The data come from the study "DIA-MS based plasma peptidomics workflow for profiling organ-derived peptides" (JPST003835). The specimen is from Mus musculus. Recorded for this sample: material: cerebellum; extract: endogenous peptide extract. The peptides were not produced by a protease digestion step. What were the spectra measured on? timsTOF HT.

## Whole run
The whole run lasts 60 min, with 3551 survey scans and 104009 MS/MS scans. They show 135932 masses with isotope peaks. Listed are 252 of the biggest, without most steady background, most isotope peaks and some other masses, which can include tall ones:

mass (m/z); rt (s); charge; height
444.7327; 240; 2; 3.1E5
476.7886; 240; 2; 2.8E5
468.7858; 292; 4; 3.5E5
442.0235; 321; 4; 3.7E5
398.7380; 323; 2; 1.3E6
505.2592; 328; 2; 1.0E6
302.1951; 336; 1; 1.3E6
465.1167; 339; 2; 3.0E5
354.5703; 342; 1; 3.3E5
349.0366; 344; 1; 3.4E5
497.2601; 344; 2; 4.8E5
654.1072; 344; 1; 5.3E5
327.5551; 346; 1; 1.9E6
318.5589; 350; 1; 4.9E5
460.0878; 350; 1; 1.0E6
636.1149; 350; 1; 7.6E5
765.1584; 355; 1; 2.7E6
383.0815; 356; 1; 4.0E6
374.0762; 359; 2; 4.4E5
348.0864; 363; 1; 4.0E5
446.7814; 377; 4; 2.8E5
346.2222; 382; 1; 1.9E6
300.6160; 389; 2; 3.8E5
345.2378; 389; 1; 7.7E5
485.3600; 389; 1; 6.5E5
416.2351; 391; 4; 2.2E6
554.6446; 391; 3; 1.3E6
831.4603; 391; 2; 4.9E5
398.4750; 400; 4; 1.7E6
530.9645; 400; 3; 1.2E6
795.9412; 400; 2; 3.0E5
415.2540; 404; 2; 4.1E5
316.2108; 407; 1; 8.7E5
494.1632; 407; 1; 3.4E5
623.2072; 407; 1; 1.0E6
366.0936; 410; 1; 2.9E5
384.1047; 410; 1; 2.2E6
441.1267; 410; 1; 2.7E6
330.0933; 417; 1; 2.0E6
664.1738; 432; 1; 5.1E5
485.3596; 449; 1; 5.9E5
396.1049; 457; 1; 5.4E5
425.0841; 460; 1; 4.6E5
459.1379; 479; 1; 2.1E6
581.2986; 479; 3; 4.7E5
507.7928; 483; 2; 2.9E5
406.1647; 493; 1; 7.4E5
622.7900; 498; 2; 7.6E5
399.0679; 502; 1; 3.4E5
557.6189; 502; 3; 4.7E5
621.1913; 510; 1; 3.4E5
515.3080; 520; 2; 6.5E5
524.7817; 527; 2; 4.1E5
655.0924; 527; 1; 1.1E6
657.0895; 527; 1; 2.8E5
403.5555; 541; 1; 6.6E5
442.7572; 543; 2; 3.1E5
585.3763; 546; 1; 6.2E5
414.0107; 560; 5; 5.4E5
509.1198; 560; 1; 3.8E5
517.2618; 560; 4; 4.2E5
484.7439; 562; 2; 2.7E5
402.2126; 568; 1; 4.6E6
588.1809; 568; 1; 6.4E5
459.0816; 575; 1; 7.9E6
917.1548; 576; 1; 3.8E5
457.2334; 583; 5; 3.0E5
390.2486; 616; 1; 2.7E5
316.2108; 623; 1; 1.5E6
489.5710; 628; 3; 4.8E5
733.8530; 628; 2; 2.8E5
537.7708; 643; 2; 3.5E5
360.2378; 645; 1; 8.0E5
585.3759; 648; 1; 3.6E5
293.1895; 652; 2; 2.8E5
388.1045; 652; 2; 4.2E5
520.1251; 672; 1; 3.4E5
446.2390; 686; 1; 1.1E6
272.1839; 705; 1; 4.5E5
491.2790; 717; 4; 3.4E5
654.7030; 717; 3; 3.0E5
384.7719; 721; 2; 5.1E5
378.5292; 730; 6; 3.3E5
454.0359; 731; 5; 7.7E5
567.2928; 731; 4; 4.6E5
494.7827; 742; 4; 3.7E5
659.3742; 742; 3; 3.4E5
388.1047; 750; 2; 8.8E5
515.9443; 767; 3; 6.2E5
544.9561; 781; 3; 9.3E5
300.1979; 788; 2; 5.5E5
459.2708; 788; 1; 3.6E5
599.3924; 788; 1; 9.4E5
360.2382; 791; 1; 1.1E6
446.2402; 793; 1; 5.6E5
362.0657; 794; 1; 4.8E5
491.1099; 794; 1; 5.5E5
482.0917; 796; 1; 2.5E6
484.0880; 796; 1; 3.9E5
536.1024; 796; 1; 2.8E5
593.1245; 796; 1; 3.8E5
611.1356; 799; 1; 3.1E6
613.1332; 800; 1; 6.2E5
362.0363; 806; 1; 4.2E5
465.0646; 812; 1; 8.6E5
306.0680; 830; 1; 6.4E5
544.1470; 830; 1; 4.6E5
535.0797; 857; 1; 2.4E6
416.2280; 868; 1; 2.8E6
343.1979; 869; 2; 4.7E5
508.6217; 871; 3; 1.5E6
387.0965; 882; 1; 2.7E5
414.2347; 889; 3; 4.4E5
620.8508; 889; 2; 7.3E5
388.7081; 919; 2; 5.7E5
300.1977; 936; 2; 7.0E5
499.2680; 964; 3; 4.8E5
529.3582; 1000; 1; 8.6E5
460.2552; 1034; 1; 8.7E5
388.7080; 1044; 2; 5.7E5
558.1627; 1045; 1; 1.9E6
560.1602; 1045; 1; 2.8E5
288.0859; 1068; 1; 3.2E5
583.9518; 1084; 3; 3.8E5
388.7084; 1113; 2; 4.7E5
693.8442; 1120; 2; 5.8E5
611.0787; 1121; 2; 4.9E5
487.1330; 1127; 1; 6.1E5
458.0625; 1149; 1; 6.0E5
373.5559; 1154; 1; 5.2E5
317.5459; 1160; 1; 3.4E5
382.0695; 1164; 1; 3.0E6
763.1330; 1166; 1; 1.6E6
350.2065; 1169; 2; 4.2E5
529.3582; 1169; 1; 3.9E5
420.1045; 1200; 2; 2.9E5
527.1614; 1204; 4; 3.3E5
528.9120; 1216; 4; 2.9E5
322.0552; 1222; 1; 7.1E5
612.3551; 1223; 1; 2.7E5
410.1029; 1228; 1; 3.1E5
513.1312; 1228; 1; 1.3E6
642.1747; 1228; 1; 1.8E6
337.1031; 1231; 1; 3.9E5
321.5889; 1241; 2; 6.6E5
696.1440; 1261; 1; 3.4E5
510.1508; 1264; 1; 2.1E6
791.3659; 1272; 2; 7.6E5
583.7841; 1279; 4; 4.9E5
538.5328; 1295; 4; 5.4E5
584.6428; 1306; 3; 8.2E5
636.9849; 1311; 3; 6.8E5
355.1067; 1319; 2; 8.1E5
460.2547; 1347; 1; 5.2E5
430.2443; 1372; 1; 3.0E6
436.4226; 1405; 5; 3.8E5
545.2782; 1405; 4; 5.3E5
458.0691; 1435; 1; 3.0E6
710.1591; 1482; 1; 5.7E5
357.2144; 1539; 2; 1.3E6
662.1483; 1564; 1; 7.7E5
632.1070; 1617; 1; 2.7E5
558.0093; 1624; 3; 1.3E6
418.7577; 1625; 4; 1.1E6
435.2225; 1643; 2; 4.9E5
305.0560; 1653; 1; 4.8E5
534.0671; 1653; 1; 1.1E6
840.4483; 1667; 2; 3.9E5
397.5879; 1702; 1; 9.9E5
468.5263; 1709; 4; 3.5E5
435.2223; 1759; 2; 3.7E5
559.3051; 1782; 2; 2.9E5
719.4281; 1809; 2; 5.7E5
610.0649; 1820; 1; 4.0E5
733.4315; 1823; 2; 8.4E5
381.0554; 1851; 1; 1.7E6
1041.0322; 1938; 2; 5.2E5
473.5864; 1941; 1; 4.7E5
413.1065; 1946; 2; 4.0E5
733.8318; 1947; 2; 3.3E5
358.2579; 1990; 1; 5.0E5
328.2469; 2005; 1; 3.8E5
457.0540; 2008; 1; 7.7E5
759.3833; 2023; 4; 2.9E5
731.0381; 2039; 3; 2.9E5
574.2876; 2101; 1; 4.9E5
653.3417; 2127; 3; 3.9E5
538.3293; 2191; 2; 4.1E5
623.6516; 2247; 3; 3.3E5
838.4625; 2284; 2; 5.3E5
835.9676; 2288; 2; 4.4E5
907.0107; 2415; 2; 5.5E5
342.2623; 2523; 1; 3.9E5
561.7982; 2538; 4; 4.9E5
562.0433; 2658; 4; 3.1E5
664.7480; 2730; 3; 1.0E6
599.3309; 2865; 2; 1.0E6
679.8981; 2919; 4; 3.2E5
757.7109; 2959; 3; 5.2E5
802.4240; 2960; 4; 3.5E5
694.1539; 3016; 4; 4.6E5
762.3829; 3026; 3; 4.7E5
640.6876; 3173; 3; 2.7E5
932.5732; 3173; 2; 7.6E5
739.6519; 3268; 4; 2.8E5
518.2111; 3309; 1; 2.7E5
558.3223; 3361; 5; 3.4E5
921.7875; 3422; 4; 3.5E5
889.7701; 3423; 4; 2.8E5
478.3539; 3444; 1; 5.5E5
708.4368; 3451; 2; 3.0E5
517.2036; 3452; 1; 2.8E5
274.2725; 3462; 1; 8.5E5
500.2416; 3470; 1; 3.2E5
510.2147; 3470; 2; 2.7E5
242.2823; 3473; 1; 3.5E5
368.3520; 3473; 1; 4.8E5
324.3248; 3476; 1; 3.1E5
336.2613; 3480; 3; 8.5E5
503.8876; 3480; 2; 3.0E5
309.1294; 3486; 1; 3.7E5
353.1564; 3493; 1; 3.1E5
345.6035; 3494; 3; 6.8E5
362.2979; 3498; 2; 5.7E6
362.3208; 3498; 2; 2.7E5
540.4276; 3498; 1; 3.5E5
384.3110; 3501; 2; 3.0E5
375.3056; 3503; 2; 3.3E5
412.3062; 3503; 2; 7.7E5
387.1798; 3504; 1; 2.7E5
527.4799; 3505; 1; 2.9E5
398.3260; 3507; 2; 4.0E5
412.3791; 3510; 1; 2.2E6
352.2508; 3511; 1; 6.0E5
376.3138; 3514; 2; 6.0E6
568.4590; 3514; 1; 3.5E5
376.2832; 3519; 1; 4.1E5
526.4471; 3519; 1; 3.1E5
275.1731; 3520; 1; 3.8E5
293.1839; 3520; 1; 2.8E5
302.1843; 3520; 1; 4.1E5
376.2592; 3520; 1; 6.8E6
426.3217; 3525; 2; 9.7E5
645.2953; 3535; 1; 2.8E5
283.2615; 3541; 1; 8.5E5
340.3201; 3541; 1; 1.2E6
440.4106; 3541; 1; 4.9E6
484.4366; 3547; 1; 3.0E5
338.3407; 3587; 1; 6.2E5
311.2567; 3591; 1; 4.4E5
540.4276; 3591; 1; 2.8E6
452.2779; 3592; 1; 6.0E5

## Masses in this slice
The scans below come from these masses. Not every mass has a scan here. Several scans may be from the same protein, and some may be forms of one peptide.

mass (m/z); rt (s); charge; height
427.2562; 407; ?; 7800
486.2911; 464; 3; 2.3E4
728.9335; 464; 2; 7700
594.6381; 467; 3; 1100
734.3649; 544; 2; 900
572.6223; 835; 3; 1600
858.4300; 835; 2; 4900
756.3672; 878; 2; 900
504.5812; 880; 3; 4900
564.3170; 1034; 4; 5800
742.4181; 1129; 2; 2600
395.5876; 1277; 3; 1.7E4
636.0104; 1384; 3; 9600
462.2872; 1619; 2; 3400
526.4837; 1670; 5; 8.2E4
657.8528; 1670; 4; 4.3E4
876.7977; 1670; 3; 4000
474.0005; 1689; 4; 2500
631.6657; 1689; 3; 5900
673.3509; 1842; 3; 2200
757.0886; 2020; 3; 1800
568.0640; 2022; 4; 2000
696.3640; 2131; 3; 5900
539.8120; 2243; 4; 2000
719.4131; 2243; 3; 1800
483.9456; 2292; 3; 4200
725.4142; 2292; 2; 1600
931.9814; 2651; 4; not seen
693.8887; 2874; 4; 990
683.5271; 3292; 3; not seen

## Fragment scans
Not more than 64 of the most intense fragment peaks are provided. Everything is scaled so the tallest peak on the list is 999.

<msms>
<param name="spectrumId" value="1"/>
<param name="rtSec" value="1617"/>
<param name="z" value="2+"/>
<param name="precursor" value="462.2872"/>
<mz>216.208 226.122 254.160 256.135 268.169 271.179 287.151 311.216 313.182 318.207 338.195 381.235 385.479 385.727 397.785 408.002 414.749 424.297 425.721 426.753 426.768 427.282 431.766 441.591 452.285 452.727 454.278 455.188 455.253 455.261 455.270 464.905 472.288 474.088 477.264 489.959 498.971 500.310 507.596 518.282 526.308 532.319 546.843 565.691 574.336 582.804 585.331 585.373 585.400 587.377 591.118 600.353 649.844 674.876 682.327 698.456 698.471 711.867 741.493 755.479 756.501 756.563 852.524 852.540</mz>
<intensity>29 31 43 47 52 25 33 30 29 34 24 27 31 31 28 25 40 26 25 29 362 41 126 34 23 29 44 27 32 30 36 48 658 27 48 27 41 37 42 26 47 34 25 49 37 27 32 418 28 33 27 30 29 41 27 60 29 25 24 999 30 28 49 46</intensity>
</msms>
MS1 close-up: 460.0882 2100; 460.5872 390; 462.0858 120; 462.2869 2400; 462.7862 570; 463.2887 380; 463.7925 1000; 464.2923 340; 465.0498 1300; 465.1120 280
Candidate sequences:
  APGIIPRIS - 95%
Protein: ATP synthase F(1) complex subunit alpha, mitochondrial (Atp5f1a, Q03265)
Marked peaks: b3 226.122, internal PR 254.160, y8 2+ 426.768, b5 452.285, y4-H2O 454.278, y4-NH3 455.261, y4 472.288, y5 585.373, y6 698.456, y7 755.479, y8 852.524

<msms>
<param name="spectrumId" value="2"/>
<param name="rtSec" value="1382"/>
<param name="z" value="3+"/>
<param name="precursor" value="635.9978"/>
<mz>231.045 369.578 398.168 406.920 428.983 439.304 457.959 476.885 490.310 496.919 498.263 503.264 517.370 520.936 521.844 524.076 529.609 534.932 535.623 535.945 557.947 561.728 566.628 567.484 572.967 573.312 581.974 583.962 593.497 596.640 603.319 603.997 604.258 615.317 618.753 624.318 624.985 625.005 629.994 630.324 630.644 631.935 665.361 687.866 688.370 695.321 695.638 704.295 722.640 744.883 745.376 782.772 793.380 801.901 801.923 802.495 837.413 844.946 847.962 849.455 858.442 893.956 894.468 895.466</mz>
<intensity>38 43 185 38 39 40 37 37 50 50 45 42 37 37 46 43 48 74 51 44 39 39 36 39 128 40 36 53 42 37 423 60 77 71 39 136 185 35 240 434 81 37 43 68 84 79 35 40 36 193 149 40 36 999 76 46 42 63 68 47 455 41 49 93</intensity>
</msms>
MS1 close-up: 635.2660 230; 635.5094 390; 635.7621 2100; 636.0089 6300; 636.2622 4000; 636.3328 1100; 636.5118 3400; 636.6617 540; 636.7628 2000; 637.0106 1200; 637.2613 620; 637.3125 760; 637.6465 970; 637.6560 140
Candidate sequences:
  KSSSQLRMSSLPADNLAT - 90%
Protein: Pituitary adenylate cyclase-activating polypeptide type I receptor (Adcyap1r1, P70205)
Marked peaks: internal PADN 398.168, b9 2+ 503.264, b11 2+ 603.319, p-H2O 3+ 629.994, p-NH3 3+ 630.324, b14 2+ 744.883, b15-NH3 2+ 793.380, b15 2+ 801.901, y16-NH3 2+ 837.413, b16 2+ 858.442, b17 2+ 893.956

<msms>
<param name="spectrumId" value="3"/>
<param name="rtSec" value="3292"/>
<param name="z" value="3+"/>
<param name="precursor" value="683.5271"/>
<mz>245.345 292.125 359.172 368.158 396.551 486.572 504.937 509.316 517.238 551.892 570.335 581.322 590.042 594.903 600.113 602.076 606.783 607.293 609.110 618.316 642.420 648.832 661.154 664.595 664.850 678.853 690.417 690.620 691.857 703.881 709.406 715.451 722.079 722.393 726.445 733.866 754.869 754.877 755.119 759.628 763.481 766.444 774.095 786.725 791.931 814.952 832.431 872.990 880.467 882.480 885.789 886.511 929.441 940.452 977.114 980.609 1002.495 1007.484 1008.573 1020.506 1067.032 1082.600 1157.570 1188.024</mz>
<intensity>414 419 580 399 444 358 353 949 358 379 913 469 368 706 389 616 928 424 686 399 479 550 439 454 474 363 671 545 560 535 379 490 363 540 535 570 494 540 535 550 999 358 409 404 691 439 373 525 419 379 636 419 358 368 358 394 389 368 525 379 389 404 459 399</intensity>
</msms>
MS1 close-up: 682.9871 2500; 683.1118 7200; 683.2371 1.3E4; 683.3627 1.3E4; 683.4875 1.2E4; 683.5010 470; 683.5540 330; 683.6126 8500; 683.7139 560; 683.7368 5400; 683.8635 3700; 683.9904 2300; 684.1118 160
Candidate sequences: unknown

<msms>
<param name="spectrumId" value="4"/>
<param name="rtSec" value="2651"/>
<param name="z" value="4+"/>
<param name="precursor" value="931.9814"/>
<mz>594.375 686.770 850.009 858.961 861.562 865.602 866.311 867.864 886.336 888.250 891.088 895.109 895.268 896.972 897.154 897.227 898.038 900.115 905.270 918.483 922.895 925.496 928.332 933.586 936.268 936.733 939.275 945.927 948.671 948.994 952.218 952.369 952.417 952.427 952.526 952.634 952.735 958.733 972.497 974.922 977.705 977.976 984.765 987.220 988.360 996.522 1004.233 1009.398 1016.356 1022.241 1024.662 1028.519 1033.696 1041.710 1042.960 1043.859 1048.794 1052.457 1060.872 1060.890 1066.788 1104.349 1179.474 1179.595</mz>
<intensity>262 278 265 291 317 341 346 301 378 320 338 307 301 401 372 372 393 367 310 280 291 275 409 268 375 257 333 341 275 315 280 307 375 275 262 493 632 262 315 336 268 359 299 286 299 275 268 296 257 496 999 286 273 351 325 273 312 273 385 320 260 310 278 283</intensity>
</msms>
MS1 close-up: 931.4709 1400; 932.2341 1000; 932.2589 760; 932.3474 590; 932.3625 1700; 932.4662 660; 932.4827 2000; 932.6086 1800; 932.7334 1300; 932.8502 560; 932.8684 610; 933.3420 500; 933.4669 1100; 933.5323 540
Candidate sequences: unidentified

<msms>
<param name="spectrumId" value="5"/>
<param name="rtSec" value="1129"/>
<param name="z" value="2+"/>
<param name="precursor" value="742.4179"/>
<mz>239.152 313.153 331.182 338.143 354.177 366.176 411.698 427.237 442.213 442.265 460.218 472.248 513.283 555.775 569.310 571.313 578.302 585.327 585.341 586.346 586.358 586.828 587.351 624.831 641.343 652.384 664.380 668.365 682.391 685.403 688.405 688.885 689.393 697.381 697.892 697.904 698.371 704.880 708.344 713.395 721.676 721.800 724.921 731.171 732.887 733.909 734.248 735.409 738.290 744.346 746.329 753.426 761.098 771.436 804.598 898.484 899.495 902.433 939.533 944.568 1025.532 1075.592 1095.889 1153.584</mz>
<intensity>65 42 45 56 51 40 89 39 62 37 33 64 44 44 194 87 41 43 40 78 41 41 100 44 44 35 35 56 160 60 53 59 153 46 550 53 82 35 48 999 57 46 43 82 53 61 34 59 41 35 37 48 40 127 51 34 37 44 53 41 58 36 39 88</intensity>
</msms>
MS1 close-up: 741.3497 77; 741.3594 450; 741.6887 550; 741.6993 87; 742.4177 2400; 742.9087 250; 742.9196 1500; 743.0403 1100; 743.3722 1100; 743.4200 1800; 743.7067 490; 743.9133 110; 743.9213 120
Candidate sequences:
  (ac)-SRSVLQPSQQKLA - 99%
Protein: Nck-associated protein 1 (Nckap1, P28660)
Marked peaks: internal QPS 313.153, y4-NH3 442.265, b4 472.248, b5 585.341, y5 587.351, b11 2+ 641.343, internal PSQQKL 682.391, a6 685.403, b12-H2O 2+ 688.885, b12 2+ 697.892, b6 713.395, p-NH3 2+ 733.909, y7-H2O 753.426, y7 771.436, y8 899.495, b9 1025.532, b10 1153.584

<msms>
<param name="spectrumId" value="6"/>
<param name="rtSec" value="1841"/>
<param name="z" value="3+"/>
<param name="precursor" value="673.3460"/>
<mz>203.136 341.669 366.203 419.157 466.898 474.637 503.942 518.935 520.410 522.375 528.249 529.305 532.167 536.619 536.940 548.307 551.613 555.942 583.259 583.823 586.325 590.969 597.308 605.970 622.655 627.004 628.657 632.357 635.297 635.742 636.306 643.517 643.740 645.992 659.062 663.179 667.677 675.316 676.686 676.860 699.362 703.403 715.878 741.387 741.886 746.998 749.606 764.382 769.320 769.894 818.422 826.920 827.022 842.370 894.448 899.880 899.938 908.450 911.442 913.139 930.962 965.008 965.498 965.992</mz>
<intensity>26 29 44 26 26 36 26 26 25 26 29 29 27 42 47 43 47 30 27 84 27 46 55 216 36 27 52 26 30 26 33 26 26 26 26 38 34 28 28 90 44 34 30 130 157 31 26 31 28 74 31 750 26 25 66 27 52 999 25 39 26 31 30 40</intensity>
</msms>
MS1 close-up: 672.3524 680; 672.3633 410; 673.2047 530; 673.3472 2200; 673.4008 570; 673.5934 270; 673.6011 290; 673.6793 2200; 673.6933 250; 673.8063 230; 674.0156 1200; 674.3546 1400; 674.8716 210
Candidate sequences:
  GQRADLGLQRAWEGNYLA - 99%
Protein: Unconventional myosin-Id (Myo1d, Q5SYD0)
Marked peaks: y2 203.136, y3 366.203, b5 528.249, b10 2+ 548.307, b11 2+ 583.823, p-NH3 3+ 667.677, b12 2+ 676.860, b13 2+ 741.387, b13 2+ iso1 741.886, b14 2+ 769.894, b15 2+ 826.920, b16-NH3 2+ 899.938, b16 2+ 908.450, b17 2+ 965.008

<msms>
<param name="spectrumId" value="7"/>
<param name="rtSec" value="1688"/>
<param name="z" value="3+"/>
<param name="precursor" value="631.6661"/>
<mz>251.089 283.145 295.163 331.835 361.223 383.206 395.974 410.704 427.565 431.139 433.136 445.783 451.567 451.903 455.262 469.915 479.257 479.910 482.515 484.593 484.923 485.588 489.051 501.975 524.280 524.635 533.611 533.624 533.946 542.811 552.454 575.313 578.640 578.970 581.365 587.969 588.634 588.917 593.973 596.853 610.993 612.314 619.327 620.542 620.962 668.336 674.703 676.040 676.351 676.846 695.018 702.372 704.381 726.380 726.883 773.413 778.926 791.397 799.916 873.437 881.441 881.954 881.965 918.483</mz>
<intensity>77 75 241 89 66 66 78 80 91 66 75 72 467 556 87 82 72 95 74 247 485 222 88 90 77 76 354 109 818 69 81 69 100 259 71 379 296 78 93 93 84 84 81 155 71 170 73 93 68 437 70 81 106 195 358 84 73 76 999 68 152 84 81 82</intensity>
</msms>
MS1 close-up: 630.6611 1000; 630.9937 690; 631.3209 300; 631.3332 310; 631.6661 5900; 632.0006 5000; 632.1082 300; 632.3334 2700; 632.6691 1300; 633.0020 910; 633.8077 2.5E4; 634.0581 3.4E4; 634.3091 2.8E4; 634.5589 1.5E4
Candidate sequences:
  RRPPGREAYPGDVFYL - 90%
Protein: ATP synthase F(1) complex subunit alpha, mitochondrial (Atp5f1a, Q03265)
Marked peaks: y2 295.163, b11 2+ 619.327, b12-NH3 2+ 668.336, b12 2+ 676.846, b13 2+ 726.380, b14-NH3 2+ 791.397, b14 2+ 799.916, b15 2+ 881.441

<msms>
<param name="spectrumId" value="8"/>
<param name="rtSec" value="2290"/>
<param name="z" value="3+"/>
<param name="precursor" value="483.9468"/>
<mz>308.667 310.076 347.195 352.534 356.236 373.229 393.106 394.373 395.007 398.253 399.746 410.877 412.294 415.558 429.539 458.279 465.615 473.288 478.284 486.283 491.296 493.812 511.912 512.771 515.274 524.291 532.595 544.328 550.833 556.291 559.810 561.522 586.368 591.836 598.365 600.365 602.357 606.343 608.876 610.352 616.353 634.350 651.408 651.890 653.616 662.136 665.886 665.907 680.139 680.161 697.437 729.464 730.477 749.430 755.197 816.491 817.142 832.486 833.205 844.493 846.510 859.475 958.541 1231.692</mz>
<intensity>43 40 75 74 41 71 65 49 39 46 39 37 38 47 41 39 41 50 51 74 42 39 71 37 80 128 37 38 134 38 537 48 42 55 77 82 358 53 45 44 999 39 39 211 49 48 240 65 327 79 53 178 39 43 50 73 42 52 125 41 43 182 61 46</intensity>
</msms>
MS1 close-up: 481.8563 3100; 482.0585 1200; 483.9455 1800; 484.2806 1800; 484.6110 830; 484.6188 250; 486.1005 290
Candidate sequences:
  MKLNFSGLRALVT - 99%
Protein: Carbonyl reductase [NADPH] 2 (Cbr2, P08074)
Marked peaks: b5-H2O 2+ 308.667, b3 373.229, internal GLRA 398.253, y8-H2O 2+ 399.746, b9 2+ 524.291, b10 2+ 559.810, b11 2+ 616.353, b12 2+ 665.886, y7 729.464, y8 816.491, b11 1231.692

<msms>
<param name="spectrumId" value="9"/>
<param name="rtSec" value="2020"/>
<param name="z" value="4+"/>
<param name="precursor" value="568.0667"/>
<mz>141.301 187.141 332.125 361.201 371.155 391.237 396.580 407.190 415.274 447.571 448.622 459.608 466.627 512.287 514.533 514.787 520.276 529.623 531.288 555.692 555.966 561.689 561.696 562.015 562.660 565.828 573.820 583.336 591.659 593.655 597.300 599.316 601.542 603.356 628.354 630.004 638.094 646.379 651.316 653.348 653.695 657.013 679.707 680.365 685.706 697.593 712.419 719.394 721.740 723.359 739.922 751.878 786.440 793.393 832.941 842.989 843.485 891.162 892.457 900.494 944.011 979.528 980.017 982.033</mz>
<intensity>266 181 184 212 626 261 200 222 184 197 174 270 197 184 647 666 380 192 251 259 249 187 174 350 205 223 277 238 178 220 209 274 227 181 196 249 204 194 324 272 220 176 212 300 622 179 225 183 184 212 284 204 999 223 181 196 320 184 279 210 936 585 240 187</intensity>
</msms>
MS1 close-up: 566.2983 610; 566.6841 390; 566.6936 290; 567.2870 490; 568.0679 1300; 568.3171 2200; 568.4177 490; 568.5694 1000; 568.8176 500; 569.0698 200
Candidate sequences:
  TIPASDLPQVRAKVAAMEMLK - 99%
Protein: Unconventional myosin-Id (Myo1d, Q5SYD0)
Marked peaks: a2 187.141, internal AME 332.125, internal PASD 371.155, y3 391.237, y19 4+ 514.533, y19 4+ iso1 514.787, y4 520.276, y5 651.316, b7-H2O 680.365, y19 3+ 685.706, y14 2+ 786.440, y7 793.393, y15 2+ 842.989, y15 2+ iso1 843.485, y8 892.457, y16 2+ 900.494, y17 2+ 944.011, y18 2+ 979.528

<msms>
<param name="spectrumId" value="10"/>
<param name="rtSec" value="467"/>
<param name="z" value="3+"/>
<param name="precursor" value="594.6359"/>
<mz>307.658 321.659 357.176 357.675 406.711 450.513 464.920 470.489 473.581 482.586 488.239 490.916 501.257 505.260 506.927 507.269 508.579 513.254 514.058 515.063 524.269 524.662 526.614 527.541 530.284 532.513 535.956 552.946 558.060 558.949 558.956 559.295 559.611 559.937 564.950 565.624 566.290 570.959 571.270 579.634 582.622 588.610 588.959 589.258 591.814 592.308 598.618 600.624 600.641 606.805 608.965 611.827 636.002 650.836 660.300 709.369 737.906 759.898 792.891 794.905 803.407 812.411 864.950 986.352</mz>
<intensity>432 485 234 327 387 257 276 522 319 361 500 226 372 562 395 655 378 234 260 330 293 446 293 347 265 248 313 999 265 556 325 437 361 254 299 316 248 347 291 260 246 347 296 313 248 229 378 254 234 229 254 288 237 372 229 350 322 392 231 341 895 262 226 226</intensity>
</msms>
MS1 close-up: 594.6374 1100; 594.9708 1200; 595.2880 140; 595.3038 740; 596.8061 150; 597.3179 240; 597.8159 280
Candidate sequences:
  RNAYHAVYKQSVTSSA - 99%
Protein: Nck-associated protein 1 (Nckap1, P28660)
Marked peaks: b5 2+ 321.659, b6 2+ 357.176, b7 2+ 406.711, b8 2+ 488.239, b4 505.260, p-NH3 3+ 588.959, b11-H2O 2+ 650.836, b12 2+ 709.369, b13 2+ 759.898, b14-NH3 2+ 794.905, b14 2+ 803.407, b7 812.411

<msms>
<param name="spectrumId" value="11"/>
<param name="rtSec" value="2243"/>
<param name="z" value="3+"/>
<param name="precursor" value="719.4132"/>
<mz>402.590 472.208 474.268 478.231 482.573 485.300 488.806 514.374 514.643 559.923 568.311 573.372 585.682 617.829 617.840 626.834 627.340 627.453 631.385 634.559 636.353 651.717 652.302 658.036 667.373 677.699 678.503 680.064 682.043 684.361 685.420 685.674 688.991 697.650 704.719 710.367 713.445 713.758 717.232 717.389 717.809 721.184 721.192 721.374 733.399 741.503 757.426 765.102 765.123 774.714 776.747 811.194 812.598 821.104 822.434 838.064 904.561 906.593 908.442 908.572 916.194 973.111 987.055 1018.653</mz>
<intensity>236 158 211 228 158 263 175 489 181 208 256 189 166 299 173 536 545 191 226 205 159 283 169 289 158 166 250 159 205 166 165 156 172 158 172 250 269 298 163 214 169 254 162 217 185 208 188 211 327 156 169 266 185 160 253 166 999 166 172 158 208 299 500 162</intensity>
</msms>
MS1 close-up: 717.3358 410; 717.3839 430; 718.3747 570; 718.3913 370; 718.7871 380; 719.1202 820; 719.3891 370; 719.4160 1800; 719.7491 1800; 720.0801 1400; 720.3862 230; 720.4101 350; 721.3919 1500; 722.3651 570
Candidate sequences:
  AIPRNNTEDKLYNLLLLR - 90%
Protein: Ubiquitin carboxyl-terminal hydrolase 15 (Usp15, Q8R5H1)
Marked peaks: y4 514.374, y9 2+ 573.372, b11-H2O 2+ 617.829, b11 2+ 626.834, b11 2+ iso1 627.340, y5 627.453, y16 3+ 658.036, y6 741.503, y7 904.561

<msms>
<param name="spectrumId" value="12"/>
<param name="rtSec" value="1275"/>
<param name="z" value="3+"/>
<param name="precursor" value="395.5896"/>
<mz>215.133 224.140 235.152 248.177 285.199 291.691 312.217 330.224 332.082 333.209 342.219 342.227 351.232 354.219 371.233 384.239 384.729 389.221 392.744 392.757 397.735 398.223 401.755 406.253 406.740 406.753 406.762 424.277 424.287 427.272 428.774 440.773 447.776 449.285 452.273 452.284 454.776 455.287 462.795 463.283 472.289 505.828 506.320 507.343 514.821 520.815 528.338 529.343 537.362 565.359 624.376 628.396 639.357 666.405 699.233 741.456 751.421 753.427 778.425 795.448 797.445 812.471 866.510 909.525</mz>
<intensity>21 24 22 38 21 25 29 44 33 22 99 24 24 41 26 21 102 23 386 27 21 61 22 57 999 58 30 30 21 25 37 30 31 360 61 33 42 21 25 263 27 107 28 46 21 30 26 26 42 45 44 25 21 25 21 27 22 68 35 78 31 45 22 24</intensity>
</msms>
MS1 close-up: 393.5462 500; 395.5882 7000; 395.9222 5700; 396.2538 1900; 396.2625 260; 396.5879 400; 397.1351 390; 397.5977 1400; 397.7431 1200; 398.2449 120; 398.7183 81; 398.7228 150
Candidate sequences:
  RGVRLTELLK - 99%
Protein: ATP synthase F(1) complex subunit alpha, mitochondrial (Atp5f1a, Q03265)
Marked peaks: b4 2+ 235.152, a3 285.199, b5 2+ 291.691, b6-H2O 2+ 333.209, b6 2+ 342.219, b7-H2O 2+ 397.735, b7-NH3 2+ 398.223, b7 2+ 406.740, b4-NH3 452.273, b8-NH3 2+ 454.776, b8 2+ 463.283, y9-H2O 2+ 505.828, y9-NH3 2+ 506.320, y9 2+ 514.821, b5-NH3 565.359, b6-NH3 666.405, b7-NH3 795.448, b7 812.471

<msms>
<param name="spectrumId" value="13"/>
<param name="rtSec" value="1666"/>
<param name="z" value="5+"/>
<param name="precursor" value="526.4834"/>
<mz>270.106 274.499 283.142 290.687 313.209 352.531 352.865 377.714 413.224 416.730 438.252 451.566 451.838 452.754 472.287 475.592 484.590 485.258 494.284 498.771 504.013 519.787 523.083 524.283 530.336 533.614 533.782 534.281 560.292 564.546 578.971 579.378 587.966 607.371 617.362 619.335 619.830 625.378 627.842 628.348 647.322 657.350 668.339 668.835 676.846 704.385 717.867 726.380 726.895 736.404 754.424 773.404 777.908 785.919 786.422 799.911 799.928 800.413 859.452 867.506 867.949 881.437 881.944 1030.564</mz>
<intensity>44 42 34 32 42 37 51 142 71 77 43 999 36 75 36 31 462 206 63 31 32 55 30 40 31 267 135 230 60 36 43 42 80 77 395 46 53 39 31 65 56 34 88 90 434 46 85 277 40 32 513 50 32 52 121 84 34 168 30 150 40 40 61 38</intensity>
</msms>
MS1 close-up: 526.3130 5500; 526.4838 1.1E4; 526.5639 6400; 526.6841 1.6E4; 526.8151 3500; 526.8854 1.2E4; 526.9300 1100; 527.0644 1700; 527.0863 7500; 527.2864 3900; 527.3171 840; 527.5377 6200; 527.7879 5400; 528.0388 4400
Against scan 7, the neutral mass is about 735.40 Da heavier. The peaks in common include scan 7's b11 2+, b12 2+, b13 2+, b14 2+ and b15 2+. Moved by the same mass: scan 7's y2 to 1030.564 (y8 here).
Candidate sequences:
  RRPPGREAYPGDVFYLHSRLLE - 90%
Protein: ATP synthase F(1) complex subunit alpha, mitochondrial (Atp5f1a, Q03265)
Marked peaks: internal PGD 270.106, b2 313.209, y6 2+ 377.714, b11 3+ 413.224, b7-NH3 2+ 416.730, b12 3+ 451.566, b13 3+ 484.590, internal LHSR 494.284, p-NH3 5+ 523.083, y4 530.336, b14 3+ 533.614, b9-NH3 2+ 533.782, b15 3+ 587.966, y5 617.362, b11 2+ 619.335, b12-NH3 2+ 668.339, b12-NH3 2+ iso1 668.835, b12 2+ 676.846, b13-NH3 2+ 717.867, b13 2+ 726.380, y6-H2O 736.404, y6 754.424, y13 2+ 773.404, b14 2+ 799.911, y7 867.506, b15 2+ 881.437, y15-NH3 2+ 881.944, y8 1030.564

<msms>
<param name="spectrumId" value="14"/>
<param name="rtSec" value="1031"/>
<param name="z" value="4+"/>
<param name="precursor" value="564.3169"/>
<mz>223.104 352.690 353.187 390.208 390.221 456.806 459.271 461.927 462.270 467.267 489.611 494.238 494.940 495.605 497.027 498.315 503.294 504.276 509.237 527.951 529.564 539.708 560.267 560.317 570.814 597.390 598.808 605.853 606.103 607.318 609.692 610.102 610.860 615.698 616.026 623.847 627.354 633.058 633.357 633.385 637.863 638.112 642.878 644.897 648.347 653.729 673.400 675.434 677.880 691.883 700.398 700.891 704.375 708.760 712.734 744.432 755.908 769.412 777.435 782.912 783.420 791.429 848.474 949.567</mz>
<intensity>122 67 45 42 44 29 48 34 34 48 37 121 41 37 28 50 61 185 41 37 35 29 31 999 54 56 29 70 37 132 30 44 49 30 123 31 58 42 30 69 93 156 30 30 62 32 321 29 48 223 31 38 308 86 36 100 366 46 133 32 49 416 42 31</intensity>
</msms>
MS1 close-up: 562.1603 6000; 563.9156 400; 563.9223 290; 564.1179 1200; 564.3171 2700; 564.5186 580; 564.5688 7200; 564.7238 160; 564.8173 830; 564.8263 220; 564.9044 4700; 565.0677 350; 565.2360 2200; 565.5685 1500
Candidate sequences:
  SKVQQRRQELEQALGIRNT - 90%
Protein: SWI/SNF-related matrix-associated actin-dependent regulator of chromatin subfamily D member 1 (Smarcd1, Q61466)
Marked peaks: y3 390.208, y4 503.294, b12 3+ 504.276, b13 3+ 527.951, y5 560.317, b9 2+ 570.814, b10 2+ 627.354, y6 673.400, b11 2+ 691.883, y7 744.432, b12 2+ 755.908, b13-NH3 2+ 782.912, b13-NH3 2+ iso1 783.420, b13 2+ 791.429

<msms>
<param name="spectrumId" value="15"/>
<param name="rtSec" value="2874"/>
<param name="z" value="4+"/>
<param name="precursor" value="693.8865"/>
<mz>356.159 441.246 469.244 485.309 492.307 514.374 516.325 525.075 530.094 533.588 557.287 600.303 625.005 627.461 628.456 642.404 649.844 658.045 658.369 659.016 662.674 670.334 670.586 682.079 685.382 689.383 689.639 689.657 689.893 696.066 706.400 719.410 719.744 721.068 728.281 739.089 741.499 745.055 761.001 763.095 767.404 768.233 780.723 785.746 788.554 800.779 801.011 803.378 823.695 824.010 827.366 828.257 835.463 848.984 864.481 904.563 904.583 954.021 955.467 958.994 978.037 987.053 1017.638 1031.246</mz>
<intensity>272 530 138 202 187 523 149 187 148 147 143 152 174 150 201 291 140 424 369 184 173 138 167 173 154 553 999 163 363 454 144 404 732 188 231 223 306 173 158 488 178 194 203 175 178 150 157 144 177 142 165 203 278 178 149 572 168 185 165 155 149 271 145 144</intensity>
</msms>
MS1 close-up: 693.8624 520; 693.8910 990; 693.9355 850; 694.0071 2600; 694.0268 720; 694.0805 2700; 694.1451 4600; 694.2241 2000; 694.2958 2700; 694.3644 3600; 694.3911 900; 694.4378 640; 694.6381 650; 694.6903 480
Relative to scan 11, this peptide measures about 616.30 Da heavier. Recurring here: scan 11's y4, y5, y6, y7 and y16 3+.
Candidate sequences:
  QPFLMAIPRNNTEDKLYNLLLLR - 90%
Protein: Ubiquitin carboxyl-terminal hydrolase 15 (Usp15, Q8R5H1)
Marked peaks: b3-NH3 356.159, b4-NH3 469.244, y4 514.374, y5 627.461, y16 3+ 658.045, b6-H2O 670.334, p-H2O 4+ 689.383, p-NH3 4+ 689.639, p-NH3 4+ iso1 689.893, y18 3+ 719.410, y18 3+ iso1 719.744, y6 741.499, y19 3+ 763.095, y20 3+ 800.779, y7 904.563, y16-NH3 2+ 978.037, y8 1017.638

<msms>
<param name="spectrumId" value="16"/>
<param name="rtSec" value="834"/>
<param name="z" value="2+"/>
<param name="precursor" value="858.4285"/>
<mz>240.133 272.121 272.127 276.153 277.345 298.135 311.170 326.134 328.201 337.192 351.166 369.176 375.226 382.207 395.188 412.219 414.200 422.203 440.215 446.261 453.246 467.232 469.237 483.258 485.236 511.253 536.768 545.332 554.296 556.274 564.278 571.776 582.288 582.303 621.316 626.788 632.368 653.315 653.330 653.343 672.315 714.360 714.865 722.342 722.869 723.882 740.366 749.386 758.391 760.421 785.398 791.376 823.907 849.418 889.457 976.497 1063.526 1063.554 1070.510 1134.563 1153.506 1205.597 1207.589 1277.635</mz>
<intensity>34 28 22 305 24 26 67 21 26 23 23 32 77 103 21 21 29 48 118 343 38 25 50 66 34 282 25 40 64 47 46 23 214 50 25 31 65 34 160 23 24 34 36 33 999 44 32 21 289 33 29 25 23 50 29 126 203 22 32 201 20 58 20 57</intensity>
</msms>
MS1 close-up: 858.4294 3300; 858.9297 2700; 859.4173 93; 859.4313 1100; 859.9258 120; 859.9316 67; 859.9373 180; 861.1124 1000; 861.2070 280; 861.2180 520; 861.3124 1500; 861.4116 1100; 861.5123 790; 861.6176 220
Candidate sequences:
  AEAPAAAASSEQSVAVKE - 99%
Protein: Brain acid soluble protein 1 (Basp1, Q91XV3)
Marked peaks: internal APA 240.133, b3 272.121, y2 276.153, internal APAA 311.170, b4-H2O 351.166, b4 369.176, y3 375.226, internal PAAAA 382.207, a5 412.219, b5-H2O 422.203, b5 440.215, y4 446.261, a6 483.258, b6 511.253, y5 545.332, a7 554.296, b7-H2O 564.278, b7 582.288, y6 632.368, b8 653.330, y15-NH3 2+ 714.360, y15-NH3 2+ iso1 714.865, b9-H2O 722.342, y15 2+ 722.869, b9 740.366, y16-H2O 2+ 749.386, y16 2+ 758.391, y7 760.421, p-H2O 2+ 849.418, y8 889.457, y9 976.497, y10 1063.526, y11 1134.563, b13-H2O 1153.506, y12 1205.597

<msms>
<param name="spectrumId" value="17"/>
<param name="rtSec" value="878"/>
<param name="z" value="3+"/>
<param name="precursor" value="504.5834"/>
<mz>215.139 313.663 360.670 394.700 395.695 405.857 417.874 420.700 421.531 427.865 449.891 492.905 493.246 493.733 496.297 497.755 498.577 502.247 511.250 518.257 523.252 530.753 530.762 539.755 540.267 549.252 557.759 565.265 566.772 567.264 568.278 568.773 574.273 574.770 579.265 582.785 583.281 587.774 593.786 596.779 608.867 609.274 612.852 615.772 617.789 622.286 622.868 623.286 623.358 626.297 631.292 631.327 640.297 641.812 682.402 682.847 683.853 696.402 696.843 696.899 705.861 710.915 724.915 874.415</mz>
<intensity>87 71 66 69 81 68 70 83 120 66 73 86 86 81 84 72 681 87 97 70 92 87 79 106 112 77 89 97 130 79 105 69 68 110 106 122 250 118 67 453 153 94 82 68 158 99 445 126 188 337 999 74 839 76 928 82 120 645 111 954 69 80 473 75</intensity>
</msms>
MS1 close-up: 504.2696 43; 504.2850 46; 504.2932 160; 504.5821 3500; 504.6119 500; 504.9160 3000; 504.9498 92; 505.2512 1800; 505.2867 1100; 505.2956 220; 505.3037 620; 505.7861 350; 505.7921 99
Candidate sequences:
  RAAKMNDSFGGGSLT - 99%
Protein: ATP synthase F(1) complex subunit alpha, mitochondrial (Atp5f1a, Q03265)
Marked peaks: y2-H2O 215.139, p-H2O 3+ 498.577, b9-H2O 2+ 502.247, b9 2+ 511.250, b10-H2O 2+ 530.753, b10 2+ 539.755, b11 2+ 568.278, b12-H2O 2+ 587.774, b12 2+ 596.779, b13-H2O 2+ 631.292, b13 2+ 640.297, b14 2+ 696.843, b8 874.415

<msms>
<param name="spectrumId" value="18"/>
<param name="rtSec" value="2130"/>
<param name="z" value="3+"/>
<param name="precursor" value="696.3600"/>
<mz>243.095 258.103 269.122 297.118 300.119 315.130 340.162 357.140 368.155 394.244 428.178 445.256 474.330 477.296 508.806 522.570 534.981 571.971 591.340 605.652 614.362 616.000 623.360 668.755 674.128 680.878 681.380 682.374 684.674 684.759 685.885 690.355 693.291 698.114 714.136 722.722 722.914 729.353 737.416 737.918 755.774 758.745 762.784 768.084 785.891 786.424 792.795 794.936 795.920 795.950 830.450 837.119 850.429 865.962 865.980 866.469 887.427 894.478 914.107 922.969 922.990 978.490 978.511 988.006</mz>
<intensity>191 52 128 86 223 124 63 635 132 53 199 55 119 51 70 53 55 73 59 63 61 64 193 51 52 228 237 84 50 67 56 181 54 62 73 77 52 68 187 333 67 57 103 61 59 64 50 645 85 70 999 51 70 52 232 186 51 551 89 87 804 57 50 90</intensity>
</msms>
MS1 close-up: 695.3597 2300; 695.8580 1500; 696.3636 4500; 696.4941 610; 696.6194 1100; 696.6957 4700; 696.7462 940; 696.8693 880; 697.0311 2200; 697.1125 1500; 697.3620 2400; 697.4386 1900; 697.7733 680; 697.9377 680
Candidate sequences:
  (ac)-AEGGAADLDTQRSDIATLLK - 99%
Protein: Ubiquitin carboxyl-terminal hydrolase 15 (Usp15, Q8R5H1)
Marked peaks: b2 243.095, b3 300.119, internal EGGA 315.130, b4 357.140, b5 428.178, y4 474.330, y9 2+ 508.806, y11-H2O 2+ 614.362, y11 2+ 623.360, y12 2+ 680.878, y12 2+ iso1 681.380, p-H2O 3+ 690.355, y13 2+ 737.416, y13 2+ iso1 737.918, y14-NH3 2+ 786.424, y14 2+ 794.936, y15 2+ 830.450, y16 2+ 865.962, y17 2+ 894.478, y18 2+ 922.990, y19-H2O 2+ 978.511

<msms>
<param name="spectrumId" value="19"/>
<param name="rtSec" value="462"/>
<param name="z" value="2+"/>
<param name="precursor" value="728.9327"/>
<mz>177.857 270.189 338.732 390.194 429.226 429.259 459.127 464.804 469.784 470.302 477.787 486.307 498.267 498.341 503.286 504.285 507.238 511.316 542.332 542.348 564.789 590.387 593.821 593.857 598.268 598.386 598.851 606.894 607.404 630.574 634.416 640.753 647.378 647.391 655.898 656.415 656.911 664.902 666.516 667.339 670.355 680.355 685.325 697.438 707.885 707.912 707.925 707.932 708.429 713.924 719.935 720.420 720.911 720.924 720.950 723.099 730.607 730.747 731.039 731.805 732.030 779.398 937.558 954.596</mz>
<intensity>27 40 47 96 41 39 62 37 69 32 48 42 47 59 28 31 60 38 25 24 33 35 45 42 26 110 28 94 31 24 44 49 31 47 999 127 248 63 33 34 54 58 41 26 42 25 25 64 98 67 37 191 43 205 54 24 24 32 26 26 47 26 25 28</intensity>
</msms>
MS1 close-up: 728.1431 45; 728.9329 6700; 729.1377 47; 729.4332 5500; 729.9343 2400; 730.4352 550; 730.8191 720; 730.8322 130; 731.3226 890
Candidate sequences:
  SAIRRLKELKDQ - 90%
Protein: Large ribosomal subunit protein eL43 (Rpl37a, P61514)
Marked peaks: y3 390.194, b8 2+ 477.787, y4 503.286, b10 2+ 598.386, b11-NH3 2+ 647.391, b11 2+ 655.898, b6 697.438, p-H2O 2+ 719.935, p-NH3 2+ 720.420, p-NH3 2+ iso1 720.924, b8-NH3 937.558, b8 954.596

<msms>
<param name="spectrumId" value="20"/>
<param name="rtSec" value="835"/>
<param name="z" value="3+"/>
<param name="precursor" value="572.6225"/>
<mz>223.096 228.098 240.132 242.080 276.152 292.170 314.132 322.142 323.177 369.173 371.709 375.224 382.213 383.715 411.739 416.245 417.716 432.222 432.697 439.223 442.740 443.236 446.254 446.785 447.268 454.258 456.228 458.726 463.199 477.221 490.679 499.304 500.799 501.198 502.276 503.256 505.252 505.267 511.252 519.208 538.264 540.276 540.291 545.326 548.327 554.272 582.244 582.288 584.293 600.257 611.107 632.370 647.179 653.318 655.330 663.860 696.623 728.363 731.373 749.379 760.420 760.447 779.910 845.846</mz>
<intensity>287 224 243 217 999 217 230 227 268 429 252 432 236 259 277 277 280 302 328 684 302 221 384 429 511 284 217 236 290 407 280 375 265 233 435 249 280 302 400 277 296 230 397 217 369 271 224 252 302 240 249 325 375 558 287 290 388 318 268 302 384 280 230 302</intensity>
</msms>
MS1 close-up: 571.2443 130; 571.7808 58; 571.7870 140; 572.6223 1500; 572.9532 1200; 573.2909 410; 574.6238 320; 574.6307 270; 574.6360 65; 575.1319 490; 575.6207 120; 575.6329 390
Same neutral mass as scan 16, at another charge and at about the same time. The peaks in common include scan 16's b7, b8, y2, y3, y4, y5, y6 and y7.
Candidate sequences:
  AEAPAAAASSEQSVAVKE - 99%
Protein: Brain acid soluble protein 1 (Basp1, Q91XV3)
Marked peaks: internal APA 240.132, y2 276.152, b4 369.173, y7-H2O 2+ 371.709, y3 375.224, y4 446.254, b6 511.252, y5 545.326, b7 582.288, y6 632.370, b8 653.318, y16-H2O 2+ 749.379, y7 760.420

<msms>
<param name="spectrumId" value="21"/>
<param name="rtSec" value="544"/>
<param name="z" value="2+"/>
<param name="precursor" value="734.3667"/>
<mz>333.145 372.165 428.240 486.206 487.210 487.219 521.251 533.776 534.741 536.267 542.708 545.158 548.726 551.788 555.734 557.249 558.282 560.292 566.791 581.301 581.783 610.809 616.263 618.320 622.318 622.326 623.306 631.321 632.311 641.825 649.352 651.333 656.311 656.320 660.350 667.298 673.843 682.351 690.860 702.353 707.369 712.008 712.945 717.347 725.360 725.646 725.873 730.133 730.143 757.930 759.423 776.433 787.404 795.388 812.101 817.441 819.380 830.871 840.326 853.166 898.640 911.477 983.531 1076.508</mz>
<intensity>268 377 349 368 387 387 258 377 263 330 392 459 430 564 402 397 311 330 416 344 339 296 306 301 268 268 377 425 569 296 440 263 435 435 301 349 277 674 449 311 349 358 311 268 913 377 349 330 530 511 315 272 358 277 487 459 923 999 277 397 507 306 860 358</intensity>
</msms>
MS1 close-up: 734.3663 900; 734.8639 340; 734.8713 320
Candidate sequences:
  NAYHAVYKQSVTS - 99%
Protein: Nck-associated protein 1 (Nckap1, P28660)
Marked peaks: internal AYH 372.165, b4 486.206, y5 521.251, y10-NH3 2+ 551.788, b5 557.249, y10 2+ 560.292, b10 2+ 581.783, b11-H2O 2+ 622.318, b11 2+ 631.321, y11 2+ 641.825, y6 649.352, b6 656.311, p-H2O 2+ 725.360, y7-NH3 795.388, b7 819.380, y8 911.477

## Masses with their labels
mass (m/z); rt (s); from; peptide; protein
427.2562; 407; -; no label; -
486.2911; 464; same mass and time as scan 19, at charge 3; SAIRRLKELKDQ; Rpl37a
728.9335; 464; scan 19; SAIRRLKELKDQ; Rpl37a
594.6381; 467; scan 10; RNAYHAVYKQSVTSSA; Nckap1
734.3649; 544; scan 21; NAYHAVYKQSVTS; Nckap1
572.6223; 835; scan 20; AEAPAAAASSEQSVAVKE; Basp1
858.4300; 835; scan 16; AEAPAAAASSEQSVAVKE; Basp1
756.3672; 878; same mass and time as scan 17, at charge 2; RAAKMNDSFGGGSLT; Atp5f1a
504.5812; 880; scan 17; RAAKMNDSFGGGSLT; Atp5f1a
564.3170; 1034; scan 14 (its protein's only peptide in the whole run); SKVQQRRQELEQALGIRNT; Smarcd1 (rests on one peptide)
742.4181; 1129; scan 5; (ac)-SRSVLQPSQQKLA; Nckap1
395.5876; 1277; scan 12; RGVRLTELLK; Atp5f1a
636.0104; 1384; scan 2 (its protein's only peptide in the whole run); KSSSQLRMSSLPADNLAT; Adcyap1r1 (rests on one peptide)
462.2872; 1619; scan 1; APGIIPRIS; Atp5f1a
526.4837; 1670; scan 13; RRPPGREAYPGDVFYLHSRLLE; Atp5f1a
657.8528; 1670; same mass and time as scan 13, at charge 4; RRPPGREAYPGDVFYLHSRLLE; Atp5f1a
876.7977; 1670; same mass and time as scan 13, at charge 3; RRPPGREAYPGDVFYLHSRLLE; Atp5f1a
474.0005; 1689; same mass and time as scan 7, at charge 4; RRPPGREAYPGDVFYL; Atp5f1a
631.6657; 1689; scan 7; RRPPGREAYPGDVFYL; Atp5f1a
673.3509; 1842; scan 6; GQRADLGLQRAWEGNYLA; Myo1d
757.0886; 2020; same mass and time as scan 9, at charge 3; TIPASDLPQVRAKVAAMEMLK; Myo1d
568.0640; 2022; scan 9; TIPASDLPQVRAKVAAMEMLK; Myo1d
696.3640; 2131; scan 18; (ac)-AEGGAADLDTQRSDIATLLK; Usp15
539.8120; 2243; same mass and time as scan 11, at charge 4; AIPRNNTEDKLYNLLLLR; Usp15
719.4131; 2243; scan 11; AIPRNNTEDKLYNLLLLR; Usp15
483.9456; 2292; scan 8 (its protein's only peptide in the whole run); MKLNFSGLRALVT; Cbr2 (rests on one peptide)
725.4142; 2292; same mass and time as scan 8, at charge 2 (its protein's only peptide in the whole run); MKLNFSGLRALVT; Cbr2 (rests on one peptide)
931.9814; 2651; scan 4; no label; -
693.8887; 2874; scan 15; QPFLMAIPRNNTEDKLYNLLLLR; Usp15
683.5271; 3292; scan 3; no label; -

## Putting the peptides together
- Scans 1, 7, 12, 13 and 17: 5 peptides of ATP synthase F(1) complex subunit alpha, mitochondrial (Atp5f1a, Q03265). These scans cover residues 176-184, 329-365 and 463-472 of its 553 residues.
- Scans 5, 10 and 21: 3 peptides of Nck-associated protein 1 (Nckap1, P28660). These scans cover residues 2-14 and 1113-1128 of its 1128 residues.
- Scans 6 and 9: 2 peptides of Unconventional myosin-Id (Myo1d, Q5SYD0). These scans cover residues 791-829 of its 1006 residues.
- Scans 11, 15 and 18: 3 peptides of Ubiquitin carboxyl-terminal hydrolase 15 (Usp15, Q8R5H1). These scans cover residues 2-21 and 591-613 of its 981 residues.